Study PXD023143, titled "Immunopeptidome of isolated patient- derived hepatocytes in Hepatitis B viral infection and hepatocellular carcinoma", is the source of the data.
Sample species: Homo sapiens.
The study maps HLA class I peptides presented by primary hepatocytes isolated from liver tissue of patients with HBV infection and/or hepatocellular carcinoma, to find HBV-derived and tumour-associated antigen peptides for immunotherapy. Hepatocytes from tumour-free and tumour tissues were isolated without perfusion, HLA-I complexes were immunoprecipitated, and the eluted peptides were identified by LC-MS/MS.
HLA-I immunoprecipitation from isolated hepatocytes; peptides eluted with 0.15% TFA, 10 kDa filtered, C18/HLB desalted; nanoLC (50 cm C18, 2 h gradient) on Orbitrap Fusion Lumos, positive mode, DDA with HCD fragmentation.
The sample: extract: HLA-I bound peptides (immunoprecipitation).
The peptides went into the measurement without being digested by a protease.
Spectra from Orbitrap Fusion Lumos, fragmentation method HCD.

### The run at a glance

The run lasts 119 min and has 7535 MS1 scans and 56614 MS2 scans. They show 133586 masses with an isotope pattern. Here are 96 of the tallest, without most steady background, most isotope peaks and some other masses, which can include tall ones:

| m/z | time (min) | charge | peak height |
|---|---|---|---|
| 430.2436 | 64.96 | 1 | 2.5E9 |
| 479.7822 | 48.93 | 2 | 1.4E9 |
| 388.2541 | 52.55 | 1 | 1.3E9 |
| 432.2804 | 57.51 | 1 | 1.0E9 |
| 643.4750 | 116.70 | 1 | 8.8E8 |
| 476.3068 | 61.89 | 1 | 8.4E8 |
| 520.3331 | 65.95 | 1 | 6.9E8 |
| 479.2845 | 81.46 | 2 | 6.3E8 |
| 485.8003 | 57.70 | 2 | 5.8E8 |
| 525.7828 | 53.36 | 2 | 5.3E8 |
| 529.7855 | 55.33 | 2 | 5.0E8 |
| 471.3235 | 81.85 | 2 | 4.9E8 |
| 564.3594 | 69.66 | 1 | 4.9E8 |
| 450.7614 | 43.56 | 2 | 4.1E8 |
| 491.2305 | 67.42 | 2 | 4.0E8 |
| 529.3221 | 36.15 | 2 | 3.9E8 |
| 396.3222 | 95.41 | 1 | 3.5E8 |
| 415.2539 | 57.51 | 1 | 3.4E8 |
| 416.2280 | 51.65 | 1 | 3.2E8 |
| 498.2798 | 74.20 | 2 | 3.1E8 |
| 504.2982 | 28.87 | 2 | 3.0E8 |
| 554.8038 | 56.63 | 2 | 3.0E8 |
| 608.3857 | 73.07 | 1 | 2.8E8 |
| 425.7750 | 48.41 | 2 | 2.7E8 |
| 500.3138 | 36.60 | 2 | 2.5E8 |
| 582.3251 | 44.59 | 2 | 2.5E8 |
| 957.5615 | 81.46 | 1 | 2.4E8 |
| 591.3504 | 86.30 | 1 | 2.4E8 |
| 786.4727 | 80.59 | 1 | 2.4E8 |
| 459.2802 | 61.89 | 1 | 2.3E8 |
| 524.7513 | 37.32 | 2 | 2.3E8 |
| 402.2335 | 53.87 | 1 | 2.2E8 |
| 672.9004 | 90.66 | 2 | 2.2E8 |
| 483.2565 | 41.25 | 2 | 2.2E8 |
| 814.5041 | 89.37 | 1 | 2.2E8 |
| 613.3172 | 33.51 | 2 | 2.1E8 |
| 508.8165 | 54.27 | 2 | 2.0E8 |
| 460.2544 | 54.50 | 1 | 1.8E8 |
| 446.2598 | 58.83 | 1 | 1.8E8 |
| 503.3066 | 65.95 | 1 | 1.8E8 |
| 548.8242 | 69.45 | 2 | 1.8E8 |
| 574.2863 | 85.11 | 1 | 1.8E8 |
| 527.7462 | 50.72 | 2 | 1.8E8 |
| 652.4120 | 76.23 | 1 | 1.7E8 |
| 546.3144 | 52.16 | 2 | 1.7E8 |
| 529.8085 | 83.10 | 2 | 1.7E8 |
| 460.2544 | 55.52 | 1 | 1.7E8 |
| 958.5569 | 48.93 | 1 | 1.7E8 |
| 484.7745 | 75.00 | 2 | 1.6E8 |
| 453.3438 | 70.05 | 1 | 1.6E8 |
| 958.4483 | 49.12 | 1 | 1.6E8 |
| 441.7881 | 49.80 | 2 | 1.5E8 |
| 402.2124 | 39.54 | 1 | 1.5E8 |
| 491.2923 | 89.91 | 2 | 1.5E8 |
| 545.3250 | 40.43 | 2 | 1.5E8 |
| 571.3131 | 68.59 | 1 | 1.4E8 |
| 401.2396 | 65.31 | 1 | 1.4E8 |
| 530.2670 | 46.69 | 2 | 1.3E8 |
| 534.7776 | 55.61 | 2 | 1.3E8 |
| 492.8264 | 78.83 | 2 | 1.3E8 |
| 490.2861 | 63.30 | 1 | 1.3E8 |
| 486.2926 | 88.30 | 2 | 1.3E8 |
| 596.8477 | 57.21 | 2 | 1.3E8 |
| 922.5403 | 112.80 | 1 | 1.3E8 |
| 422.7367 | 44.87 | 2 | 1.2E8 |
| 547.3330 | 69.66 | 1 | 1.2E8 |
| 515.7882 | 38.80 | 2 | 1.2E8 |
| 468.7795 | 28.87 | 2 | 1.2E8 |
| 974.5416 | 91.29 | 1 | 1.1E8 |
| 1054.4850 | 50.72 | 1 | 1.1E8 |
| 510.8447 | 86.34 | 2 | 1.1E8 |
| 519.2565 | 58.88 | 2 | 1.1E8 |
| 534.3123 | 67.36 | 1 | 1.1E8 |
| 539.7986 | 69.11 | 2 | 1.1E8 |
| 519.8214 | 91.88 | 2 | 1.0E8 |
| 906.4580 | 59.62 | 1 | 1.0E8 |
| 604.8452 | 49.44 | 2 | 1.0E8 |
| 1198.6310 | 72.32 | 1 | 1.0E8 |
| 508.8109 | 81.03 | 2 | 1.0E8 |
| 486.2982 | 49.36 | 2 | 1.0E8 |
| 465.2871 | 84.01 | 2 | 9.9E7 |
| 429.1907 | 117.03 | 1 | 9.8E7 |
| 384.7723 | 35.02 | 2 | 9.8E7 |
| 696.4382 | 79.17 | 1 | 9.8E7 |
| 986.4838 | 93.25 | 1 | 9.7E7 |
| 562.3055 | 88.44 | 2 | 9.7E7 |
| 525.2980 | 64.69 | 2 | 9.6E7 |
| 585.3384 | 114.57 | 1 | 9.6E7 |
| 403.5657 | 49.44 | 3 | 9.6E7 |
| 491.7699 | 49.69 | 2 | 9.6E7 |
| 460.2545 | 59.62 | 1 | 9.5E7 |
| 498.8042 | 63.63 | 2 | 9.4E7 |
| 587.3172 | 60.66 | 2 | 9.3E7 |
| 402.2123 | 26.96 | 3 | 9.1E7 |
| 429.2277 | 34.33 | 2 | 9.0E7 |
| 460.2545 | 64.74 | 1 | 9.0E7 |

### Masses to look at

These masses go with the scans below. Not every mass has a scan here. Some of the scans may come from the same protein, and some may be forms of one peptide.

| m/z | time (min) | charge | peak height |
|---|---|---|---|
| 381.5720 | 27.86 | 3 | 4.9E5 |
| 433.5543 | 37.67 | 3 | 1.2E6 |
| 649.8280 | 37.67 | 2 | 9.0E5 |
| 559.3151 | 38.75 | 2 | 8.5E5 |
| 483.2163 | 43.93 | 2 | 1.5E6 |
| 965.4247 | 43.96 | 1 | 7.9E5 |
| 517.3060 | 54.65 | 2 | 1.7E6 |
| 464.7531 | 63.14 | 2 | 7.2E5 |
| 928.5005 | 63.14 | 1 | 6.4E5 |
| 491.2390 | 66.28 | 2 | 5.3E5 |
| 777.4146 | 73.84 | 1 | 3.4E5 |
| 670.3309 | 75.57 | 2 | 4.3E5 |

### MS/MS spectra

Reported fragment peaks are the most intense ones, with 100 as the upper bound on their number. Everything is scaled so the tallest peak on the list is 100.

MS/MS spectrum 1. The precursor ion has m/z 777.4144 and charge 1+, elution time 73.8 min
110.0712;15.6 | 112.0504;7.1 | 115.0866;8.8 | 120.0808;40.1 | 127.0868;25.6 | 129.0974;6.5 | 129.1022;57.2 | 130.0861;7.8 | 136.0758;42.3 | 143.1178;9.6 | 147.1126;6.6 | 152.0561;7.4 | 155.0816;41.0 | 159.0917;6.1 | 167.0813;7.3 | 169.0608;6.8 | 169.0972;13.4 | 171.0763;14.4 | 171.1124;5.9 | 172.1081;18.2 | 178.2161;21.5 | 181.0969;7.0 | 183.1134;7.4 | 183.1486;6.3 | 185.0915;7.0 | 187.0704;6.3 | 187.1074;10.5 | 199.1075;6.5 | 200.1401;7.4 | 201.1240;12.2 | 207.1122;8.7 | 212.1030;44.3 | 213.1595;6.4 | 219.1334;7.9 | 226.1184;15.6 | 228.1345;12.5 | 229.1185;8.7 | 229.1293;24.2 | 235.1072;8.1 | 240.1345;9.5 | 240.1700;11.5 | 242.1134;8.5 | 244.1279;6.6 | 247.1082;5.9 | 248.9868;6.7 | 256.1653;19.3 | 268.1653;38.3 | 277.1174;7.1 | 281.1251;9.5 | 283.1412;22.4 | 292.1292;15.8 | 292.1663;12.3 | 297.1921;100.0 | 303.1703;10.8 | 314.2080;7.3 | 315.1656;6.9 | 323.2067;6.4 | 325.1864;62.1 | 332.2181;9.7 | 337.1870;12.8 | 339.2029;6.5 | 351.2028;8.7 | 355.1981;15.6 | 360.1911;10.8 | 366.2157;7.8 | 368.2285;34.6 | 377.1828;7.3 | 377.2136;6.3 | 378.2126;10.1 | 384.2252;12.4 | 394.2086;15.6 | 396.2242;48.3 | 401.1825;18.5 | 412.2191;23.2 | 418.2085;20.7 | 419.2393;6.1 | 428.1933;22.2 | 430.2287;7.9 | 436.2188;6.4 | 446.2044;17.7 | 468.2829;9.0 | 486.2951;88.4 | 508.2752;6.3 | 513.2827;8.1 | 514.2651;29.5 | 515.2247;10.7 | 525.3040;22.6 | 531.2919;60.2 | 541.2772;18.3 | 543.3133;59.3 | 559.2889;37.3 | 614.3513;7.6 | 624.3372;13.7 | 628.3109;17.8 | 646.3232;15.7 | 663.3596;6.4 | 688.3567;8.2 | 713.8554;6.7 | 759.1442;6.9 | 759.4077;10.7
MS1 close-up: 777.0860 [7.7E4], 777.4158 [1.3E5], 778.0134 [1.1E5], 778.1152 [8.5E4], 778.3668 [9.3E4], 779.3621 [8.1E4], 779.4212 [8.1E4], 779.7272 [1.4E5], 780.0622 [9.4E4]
Rank 1: YAGPGLSL
Conf.: 99%
What each peak is: {"y5+": 486.2951, "internal GPGL": 325.1864, "a6+": 531.2919, "y6+": 543.3133, "internal GPG": 212.1030, "immonium Y": 136.0758, "internal PGL": 268.1653, "b6+": 559.2889, "y6-H2O+": 525.3040, "internal AGPG": 283.1412, "b5-H2O+": 428.1933, "a5+": 418.2085, "b6-H2O+": 541.2772, "b7-H2O+": 628.3109, "b5+": 446.2044, "b3+": 292.1292, "b7+": 646.3232, "internal PGLS": 355.1981, "internal AGP": 226.1184, "y2-H2O+": 201.1240, "precursor-H2O+": 759.4077, "y3+": 332.2181, "y5-H2O+": 468.2829, "a2+": 207.1122, "b2+": 235.1072, "y2+": 219.1334, "y7+": 614.3513, "y3-H2O+": 314.2080}

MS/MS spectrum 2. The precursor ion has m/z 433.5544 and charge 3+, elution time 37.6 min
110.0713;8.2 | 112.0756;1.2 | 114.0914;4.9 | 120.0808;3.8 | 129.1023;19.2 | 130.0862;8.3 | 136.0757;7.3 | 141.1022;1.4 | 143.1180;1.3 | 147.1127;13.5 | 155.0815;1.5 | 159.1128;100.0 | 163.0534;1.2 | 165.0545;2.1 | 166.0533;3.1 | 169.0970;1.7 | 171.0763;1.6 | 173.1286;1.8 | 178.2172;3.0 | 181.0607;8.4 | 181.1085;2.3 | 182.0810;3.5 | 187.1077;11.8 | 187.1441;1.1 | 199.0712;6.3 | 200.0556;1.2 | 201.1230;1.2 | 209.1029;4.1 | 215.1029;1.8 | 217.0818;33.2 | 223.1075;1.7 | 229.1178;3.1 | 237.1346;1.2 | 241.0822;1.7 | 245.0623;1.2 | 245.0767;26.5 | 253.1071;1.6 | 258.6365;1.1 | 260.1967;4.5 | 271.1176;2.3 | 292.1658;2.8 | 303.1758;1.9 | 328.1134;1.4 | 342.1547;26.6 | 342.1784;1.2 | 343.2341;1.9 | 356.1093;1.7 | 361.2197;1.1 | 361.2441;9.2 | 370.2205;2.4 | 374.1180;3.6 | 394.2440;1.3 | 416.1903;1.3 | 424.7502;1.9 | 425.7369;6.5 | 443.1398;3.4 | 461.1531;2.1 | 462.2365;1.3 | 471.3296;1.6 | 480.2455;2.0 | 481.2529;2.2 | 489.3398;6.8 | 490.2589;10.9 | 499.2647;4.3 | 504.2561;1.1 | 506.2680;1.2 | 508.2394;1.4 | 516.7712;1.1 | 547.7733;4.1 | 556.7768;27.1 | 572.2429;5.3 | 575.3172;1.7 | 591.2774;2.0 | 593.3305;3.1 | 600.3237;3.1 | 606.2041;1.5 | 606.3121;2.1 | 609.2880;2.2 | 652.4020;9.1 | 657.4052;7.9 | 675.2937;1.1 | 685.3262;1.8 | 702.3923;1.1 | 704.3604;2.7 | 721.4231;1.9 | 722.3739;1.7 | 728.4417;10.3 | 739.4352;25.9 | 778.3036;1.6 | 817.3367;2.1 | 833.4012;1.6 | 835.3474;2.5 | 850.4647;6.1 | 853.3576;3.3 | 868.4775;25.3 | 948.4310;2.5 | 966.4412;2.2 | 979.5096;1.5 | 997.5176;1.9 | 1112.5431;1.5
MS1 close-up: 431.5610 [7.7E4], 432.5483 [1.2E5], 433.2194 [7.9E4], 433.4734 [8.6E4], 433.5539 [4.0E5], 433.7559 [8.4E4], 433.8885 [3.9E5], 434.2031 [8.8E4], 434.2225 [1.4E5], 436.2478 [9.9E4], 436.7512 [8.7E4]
Rank 1: SVDEESYKTLK
Conf.: 99%
What each peak is: {"a2+": 159.1128, "internal ES": 217.0818, "y9++": 556.7768, "internal DE": 245.0767, "y6+": 739.4352, "y7+": 868.4775, "y1-H2O+": 129.1023, "y1+": 147.1127, "b2+": 187.1077, "y8-H2O++": 490.2589, "y3+": 361.2441, "y5+": 652.4020, "y1-NH3+": 130.0862, "immonium Y": 136.0757, "y4+": 489.3398, "y7-H2O++": 425.7369, "internal ES-H2O": 199.0712, "y7-H2O+": 850.4647, "y2+": 260.1967, "y8++": 499.2647, "y9-H2O++": 547.7733, "internal DEE": 374.1180, "internal YK": 292.1658, "y6++": 370.2205, "y10++": 606.3121, "internal DEES": 461.1531, "internal SYKT": 480.2455, "y3-H2O+": 343.2341, "y6-H2O+": 721.4231, "y8+": 997.5176, "internal VD": 215.1029, "internal DEE-H2O": 356.1093, "b2-H2O+": 169.0970, "y4-H2O+": 471.3296, "y9+": 1112.5431, "y8-H2O+": 979.5096, "internal ESYK": 508.2394, "y6-H2O++": 361.2197}

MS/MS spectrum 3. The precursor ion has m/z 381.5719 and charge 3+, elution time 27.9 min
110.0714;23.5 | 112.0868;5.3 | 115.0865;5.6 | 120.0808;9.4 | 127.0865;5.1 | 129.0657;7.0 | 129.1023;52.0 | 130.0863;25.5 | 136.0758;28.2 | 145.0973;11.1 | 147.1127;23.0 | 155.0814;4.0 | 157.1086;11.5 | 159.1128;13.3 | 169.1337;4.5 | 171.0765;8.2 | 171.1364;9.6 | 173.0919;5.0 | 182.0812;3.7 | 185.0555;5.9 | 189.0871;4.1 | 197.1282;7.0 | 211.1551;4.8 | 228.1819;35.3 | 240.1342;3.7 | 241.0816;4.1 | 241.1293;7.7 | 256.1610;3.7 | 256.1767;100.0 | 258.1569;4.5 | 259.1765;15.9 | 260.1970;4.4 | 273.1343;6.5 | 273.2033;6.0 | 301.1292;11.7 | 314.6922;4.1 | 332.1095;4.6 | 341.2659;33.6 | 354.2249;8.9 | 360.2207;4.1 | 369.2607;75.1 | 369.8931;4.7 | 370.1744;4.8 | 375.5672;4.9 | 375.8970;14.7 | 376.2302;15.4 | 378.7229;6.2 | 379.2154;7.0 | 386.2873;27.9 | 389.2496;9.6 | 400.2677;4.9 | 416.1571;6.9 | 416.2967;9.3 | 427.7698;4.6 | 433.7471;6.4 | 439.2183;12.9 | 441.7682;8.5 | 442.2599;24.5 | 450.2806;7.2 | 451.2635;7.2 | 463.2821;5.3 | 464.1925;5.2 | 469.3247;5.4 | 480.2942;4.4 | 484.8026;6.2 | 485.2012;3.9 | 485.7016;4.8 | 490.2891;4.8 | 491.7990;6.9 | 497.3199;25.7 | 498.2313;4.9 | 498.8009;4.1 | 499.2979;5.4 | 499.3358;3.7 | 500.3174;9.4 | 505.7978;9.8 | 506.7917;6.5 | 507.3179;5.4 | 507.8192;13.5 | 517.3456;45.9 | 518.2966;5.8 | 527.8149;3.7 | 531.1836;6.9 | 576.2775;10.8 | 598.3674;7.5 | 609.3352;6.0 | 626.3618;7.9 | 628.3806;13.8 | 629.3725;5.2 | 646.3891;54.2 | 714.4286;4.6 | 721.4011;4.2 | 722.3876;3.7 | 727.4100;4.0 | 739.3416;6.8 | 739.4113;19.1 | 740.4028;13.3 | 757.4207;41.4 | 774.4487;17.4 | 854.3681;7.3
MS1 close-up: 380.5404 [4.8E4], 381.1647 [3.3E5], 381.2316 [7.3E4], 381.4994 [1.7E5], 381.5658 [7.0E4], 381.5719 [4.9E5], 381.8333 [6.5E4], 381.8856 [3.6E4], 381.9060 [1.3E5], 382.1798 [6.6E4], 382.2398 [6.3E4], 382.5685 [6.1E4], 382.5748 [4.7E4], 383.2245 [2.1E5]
Rank 1: RVIQETRLK
Conf.: 99%
What each peak is: {"b2+": 256.1767, "b3+": 369.2607, "y5+": 646.3891, "y1-H2O+": 129.1023, "y4+": 517.3456, "y6-NH3+": 757.4207, "a2+": 228.1819, "a3+": 341.2659, "b4+": 497.3199, "y1-NH3+": 130.0863, "b7++": 442.2599, "y1+": 147.1127, "y6+": 774.4487, "y4++": 259.1765, "precursor-NH3+++ 13C": 376.2302, "precursor-NH3+++": 375.8970, "y5-H2O+": 628.3806, "y4-NH3+": 500.3174, "b2-NH3++": 120.0808, "y3+": 416.2967, "b5+": 626.3618, "a5+": 598.3674, "y6-NH3++": 379.2154, "b7-NH3++": 433.7471, "y6-H2O++": 378.7229, "y8-H2O++": 484.8026, "b5-NH3+": 609.3352, "a4+": 469.3247, "immonium R-NH3": 112.0868, "precursor-H2O+++": 375.5672, "b8-NH3++": 490.2891, "internal TR": 258.1569, "b4-NH3+": 480.2942, "y2+": 260.1970, "b8++": 498.8009, "y5-H2O++": 314.6922, "b6+": 727.4100, "y4-H2O+": 499.3358}

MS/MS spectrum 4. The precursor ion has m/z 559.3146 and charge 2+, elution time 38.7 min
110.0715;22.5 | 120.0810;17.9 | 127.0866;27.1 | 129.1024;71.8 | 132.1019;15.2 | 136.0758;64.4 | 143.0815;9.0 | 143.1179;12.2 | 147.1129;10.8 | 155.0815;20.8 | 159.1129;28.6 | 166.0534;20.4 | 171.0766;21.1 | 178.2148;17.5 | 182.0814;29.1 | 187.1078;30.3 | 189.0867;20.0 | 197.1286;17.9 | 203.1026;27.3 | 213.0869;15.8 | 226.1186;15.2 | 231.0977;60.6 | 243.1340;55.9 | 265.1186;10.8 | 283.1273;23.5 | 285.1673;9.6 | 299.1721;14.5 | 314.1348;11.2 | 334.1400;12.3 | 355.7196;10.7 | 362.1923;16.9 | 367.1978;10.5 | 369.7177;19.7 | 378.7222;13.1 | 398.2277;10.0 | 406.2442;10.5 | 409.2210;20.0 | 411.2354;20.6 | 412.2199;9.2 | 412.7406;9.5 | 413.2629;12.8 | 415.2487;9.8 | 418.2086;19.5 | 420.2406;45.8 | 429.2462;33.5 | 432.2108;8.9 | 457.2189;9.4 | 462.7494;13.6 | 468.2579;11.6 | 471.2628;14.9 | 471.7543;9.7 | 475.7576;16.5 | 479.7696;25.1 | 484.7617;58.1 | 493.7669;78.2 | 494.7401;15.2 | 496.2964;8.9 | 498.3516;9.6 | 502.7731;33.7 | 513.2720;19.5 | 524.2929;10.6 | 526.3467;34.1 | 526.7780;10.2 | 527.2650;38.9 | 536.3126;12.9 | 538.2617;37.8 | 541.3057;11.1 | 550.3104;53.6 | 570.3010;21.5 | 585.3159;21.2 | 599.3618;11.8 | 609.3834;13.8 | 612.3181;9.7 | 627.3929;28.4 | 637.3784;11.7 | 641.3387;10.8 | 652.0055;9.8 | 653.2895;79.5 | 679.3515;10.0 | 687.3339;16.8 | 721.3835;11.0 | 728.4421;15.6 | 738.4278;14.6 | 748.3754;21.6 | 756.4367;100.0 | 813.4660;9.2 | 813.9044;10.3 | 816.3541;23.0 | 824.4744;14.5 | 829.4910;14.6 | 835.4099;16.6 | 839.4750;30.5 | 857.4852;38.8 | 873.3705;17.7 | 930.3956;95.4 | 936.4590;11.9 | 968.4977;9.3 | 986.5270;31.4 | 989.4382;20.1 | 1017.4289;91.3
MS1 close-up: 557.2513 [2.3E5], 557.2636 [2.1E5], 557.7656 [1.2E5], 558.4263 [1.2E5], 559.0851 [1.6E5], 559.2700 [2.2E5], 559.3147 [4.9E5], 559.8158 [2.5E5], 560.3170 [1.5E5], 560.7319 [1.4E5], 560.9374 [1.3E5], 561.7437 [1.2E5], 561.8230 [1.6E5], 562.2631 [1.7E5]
Rank 1: RQKLTETEL
Conf.: 99%
What each peak is: {"b6+": 756.4367, "b8++": 493.7669, "b8-H2O++": 484.7617, "y2-H2O+": 243.1340, "precursor-H2O++": 550.3104, "b7-H2O++": 420.2406, "b7+": 857.4852, "b4+": 526.3467, "b7++": 429.2462, "b8+": 986.5270, "b7-H2O+": 839.4750, "b5+": 627.3929, "b6-H2O++": 369.7177, "y3+": 362.1923, "a6+": 728.4421, "y1+": 132.1019, "b6-H2O+": 738.4278, "a7+": 829.4910, "b5-H2O+": 609.3834, "b6++": 378.7222, "b3+": 413.2629, "b2+": 285.1673, "a4+": 498.3516}

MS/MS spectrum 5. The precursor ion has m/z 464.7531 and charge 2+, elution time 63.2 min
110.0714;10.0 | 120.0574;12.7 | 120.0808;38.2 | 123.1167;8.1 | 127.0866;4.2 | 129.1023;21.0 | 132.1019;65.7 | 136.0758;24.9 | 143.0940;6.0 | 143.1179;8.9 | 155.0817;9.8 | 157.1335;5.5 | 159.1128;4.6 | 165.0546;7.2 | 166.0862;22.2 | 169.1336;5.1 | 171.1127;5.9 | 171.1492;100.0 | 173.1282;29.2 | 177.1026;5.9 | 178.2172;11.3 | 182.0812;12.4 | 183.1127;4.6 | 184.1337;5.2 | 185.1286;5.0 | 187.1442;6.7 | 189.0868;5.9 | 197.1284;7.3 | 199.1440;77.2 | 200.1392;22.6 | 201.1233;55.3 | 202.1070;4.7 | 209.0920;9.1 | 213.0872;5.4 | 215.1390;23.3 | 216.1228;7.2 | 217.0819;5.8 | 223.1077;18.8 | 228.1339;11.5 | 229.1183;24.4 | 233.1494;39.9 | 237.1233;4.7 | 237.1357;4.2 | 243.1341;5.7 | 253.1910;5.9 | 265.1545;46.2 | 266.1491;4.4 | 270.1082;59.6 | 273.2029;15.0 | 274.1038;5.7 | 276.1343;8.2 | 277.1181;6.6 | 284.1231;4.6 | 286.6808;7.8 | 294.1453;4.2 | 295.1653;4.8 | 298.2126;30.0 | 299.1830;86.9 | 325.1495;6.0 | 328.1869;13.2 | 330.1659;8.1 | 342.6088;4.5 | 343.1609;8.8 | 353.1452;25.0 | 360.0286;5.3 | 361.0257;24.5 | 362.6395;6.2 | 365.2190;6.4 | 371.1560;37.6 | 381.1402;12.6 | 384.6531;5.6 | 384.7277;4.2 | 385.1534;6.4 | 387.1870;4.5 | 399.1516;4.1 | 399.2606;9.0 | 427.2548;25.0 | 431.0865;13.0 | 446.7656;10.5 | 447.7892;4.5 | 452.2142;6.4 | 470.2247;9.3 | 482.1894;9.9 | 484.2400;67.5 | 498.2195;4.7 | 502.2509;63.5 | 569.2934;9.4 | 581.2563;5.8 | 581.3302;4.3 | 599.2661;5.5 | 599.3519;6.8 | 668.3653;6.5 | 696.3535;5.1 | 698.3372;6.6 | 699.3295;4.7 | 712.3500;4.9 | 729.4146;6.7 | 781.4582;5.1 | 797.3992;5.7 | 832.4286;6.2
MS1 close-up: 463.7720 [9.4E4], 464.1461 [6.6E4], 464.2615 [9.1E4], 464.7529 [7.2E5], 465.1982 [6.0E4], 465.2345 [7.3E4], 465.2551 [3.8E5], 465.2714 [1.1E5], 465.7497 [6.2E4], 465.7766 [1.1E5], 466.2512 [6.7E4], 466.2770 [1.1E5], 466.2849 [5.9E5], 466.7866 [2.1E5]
Rank 1: VVVEPGDTL
Conf.: 99%
What each peak is: {"a2+": 171.1492, "b2+": 199.1440, "y5-H2O+": 484.2400, "y1+": 132.1019, "y5+": 502.2509, "internal PGD": 270.1082, "y2+": 233.1494, "internal PGDT": 371.1560, "b3+": 298.2126, "b4+": 427.2548, "y2-H2O+": 215.1390, "internal VVE": 328.1869, "a4+": 399.2606, "y3-H2O+": 330.1659, "a7+": 668.3653, "internal GDT": 274.1038, "b8+": 797.3992, "b7+": 696.3535, "y7-H2O+": 712.3500, "internal EPG": 284.1231, "y4-H2O+": 387.1870, "b6+": 581.3302, "internal EPGD": 399.1516}

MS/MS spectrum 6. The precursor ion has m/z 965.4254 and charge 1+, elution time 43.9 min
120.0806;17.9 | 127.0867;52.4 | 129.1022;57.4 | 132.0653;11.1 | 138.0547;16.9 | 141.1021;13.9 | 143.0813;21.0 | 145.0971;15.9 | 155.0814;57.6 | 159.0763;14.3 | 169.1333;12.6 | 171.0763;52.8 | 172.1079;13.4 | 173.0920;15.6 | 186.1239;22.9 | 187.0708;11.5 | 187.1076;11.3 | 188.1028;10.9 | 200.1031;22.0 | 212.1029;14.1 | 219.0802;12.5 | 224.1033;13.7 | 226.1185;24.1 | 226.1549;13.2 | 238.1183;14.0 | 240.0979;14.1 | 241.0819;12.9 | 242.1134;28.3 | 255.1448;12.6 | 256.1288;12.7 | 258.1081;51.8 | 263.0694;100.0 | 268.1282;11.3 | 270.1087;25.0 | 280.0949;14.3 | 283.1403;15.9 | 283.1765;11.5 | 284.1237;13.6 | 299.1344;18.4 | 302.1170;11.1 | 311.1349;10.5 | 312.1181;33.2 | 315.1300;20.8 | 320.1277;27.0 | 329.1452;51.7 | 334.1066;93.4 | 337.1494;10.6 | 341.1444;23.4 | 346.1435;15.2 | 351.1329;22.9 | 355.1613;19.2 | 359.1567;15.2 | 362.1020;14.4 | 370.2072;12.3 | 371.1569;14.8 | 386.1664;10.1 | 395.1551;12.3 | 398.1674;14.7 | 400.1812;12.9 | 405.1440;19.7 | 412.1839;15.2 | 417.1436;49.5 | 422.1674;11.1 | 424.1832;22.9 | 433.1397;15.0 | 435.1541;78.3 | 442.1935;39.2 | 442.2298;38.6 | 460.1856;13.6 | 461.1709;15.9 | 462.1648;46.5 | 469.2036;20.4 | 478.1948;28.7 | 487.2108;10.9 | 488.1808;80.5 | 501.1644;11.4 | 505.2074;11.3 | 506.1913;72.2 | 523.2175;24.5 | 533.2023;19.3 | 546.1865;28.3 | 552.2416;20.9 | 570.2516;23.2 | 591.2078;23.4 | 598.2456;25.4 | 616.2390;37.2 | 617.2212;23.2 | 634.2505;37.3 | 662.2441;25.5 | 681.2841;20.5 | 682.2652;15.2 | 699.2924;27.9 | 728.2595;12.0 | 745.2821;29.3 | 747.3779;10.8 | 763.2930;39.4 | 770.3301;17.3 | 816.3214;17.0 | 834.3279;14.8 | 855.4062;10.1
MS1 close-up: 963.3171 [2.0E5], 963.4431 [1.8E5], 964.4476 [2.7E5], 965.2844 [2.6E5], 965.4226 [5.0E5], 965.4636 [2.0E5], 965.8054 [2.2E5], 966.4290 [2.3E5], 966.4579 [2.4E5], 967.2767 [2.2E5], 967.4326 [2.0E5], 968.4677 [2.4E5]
Rank 1: TAM[Oxidation]DAQEAL
Conf.: 99%
What each peak is: {"internal AM[Oxidation]D": 334.1066, "b5-H2O+": 488.1808, "b4+": 435.1541, "b5+": 506.1913, "internal AQE": 329.1452, "b4-H2O+": 417.1436, "internal M[Oxidation]DAQ": 462.1648, "b7+": 763.2930, "b5-CH4SO+": 442.1935, "y4-H2O+": 442.2298, "b6+": 634.2505, "b6-H2O+": 616.2390, "b7-H2O+": 745.2821, "a5+": 478.1948, "b7-CH4SO+": 699.2924, "b3+": 320.1277, "b6-CH4SO+": 570.2516, "b6-NH3+": 617.2212, "internal DAQ": 315.1300, "internal AM[Oxidation]DA": 405.1440, "b8-CH4SO+": 770.3301, "b8-H2O+": 816.3214, "a2+": 145.0971, "b2+": 173.0920, "b8+": 834.3279, "b4-CH4SO+": 371.1569, "internal AQEA": 400.1812, "b3-CH4SO+": 256.1288, "internal AQE-H2O": 311.1349}

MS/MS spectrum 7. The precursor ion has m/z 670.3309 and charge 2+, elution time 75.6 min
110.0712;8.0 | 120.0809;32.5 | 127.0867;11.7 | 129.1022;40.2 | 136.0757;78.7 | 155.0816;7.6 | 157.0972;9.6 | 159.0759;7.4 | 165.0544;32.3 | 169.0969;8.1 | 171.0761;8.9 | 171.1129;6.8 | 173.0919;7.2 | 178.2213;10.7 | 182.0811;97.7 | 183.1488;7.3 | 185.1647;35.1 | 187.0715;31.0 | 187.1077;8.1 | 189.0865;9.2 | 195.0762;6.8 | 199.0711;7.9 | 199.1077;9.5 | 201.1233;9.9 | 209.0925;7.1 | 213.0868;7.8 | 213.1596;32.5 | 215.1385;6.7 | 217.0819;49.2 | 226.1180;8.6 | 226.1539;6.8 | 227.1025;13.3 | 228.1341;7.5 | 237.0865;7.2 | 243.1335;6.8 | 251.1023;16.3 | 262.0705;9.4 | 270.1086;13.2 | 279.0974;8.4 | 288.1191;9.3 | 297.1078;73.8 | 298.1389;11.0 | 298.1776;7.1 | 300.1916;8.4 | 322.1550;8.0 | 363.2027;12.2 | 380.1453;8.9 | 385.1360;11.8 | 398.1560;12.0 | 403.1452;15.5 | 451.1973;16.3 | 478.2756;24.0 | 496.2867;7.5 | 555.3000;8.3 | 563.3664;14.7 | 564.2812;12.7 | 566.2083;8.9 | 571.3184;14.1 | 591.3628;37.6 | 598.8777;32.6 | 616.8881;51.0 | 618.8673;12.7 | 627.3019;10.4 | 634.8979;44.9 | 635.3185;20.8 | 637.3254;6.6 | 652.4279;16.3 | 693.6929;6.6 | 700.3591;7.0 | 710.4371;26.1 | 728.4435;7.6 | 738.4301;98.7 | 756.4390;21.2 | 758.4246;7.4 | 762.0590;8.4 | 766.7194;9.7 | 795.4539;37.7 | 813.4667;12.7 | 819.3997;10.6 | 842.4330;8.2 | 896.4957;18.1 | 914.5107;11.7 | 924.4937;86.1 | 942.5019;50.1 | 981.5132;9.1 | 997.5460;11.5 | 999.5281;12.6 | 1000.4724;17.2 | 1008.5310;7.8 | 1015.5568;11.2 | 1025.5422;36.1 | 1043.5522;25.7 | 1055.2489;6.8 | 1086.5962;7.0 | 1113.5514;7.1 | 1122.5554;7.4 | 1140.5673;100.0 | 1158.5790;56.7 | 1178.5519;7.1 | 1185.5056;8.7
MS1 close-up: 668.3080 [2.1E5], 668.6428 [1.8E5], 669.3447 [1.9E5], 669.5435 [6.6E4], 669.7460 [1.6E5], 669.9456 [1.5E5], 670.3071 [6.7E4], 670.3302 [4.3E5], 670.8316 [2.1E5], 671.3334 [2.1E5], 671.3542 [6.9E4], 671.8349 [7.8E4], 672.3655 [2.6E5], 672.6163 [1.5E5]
Rank 1: EPIRLFGETDY
Conf.: 99%
What each peak is: {"b10-H2O+": 1140.5673, "b6-H2O+": 738.4301, "y1+": 182.0811, "b8-H2O+": 924.4937, "immonium Y": 136.0757, "y2+": 297.1078, "b10+": 1158.5790, "b8+": 942.5019, "internal TD": 217.0819, "b7-H2O+": 795.4539, "b5-H2O+": 591.3628, "b9-H2O+": 1025.5422, "immonium F": 120.0809, "internal GE": 187.0715, "b9+": 1043.5522, "b4-H2O+": 478.2756, "b6+": 756.4390, "y8+": 1000.4724, "internal GETD": 403.1452, "b2+": 227.1025, "internal GET-H2O": 270.1086, "b7+": 813.4667, "y3+": 398.1560, "a8+": 914.5107, "a9+": 1015.5568, "a2+": 199.1077, "internal GET": 288.1191, "internal TD-CO": 189.0865, "y3-H2O+": 380.1453, "y5-H2O+": 566.2083, "y2-H2O+": 279.0974, "internal TD-H2O": 199.0711, "a6+": 728.4435, "b4+": 496.2867, "internal GE-CO": 159.0759, "b2-H2O+": 209.0925, "y9+": 1113.5514}

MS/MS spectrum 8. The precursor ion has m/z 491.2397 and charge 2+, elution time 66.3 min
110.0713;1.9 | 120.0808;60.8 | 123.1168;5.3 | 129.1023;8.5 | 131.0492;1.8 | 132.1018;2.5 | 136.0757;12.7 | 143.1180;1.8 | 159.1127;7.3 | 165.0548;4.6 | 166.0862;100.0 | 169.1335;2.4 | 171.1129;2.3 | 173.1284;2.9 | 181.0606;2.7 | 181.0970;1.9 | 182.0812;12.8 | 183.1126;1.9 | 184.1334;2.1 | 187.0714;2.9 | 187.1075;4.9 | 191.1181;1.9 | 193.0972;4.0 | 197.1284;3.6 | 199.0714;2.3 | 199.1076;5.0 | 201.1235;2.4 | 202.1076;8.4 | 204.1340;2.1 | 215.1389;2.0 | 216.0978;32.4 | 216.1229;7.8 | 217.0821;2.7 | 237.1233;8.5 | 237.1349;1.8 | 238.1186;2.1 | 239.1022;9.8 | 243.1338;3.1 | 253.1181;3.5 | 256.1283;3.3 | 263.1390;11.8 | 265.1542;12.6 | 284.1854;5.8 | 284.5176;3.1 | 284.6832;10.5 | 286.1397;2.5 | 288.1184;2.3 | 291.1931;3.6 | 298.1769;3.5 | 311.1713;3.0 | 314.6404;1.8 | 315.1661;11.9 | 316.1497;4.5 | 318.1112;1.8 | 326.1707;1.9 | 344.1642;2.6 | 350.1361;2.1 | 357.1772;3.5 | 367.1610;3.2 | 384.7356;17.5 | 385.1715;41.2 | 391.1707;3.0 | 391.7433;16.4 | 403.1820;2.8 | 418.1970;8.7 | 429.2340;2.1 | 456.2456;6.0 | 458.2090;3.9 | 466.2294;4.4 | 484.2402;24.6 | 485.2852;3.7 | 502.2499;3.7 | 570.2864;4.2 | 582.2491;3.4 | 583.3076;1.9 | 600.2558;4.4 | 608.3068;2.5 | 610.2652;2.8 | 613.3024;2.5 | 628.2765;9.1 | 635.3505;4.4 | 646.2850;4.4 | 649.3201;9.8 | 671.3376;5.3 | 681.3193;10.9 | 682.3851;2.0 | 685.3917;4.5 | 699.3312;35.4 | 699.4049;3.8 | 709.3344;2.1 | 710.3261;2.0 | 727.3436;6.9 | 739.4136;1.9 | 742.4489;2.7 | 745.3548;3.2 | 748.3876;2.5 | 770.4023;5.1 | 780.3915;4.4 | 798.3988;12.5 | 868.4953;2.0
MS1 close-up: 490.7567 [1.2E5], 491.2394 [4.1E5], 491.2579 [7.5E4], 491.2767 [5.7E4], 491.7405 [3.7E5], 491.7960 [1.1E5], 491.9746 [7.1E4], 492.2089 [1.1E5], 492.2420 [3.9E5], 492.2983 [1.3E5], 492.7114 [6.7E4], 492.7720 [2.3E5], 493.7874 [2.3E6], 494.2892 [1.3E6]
Rank 1: NPVM[Oxidation]STVAF
Conf.: 99%
What each peak is: {"y1+": 166.0862, "immonium F": 120.0808, "b6-H2O+": 628.2765, "y2+": 237.1233, "b7-H2O+": 727.3436, "b6+": 646.2850, "b4+": 458.2090, "b7+": 745.3548, "b3+": 311.1713, "internal PVM[Oxidation]": 344.1642}

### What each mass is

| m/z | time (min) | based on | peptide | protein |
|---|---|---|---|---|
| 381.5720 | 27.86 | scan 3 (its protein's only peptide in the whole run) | RVIQETRLK | SMC5 (rests on one peptide) |
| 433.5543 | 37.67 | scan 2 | SVDEESYKTLK | RSRC2 |
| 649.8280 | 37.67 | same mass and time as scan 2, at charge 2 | SVDEESYKTLK | RSRC2 |
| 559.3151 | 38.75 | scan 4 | RQKLTETEL | MIA2 |
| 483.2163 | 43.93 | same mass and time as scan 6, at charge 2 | TAM[Oxidation]DAQEAL | RSRC2 |
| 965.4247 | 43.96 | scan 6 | TAM[Oxidation]DAQEAL | RSRC2 |
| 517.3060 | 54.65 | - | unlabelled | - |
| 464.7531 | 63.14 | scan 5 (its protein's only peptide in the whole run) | VVVEPGDTL | PLEKHG5 (rests on one peptide) |
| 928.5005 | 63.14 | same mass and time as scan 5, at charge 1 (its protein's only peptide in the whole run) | VVVEPGDTL | PLEKHG5 (rests on one peptide) |
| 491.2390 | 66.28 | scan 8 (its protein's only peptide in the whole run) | NPVM[Oxidation]STVAF | SMARCC1 (or a close relative) (rests on one peptide) |
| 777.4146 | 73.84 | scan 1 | YAGPGLSL | HS6ST1 |
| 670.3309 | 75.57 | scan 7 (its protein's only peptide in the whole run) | EPIRLFGETDY | PRPF18 (rests on one peptide) |

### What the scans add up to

- Scans 2 and 6: 2 peptides of Arginine/serine-rich coiled-coil protein 2 (RSRC2, Q7L4I2). These scans cover residues 231-239 and 384-394 of its 434 residues.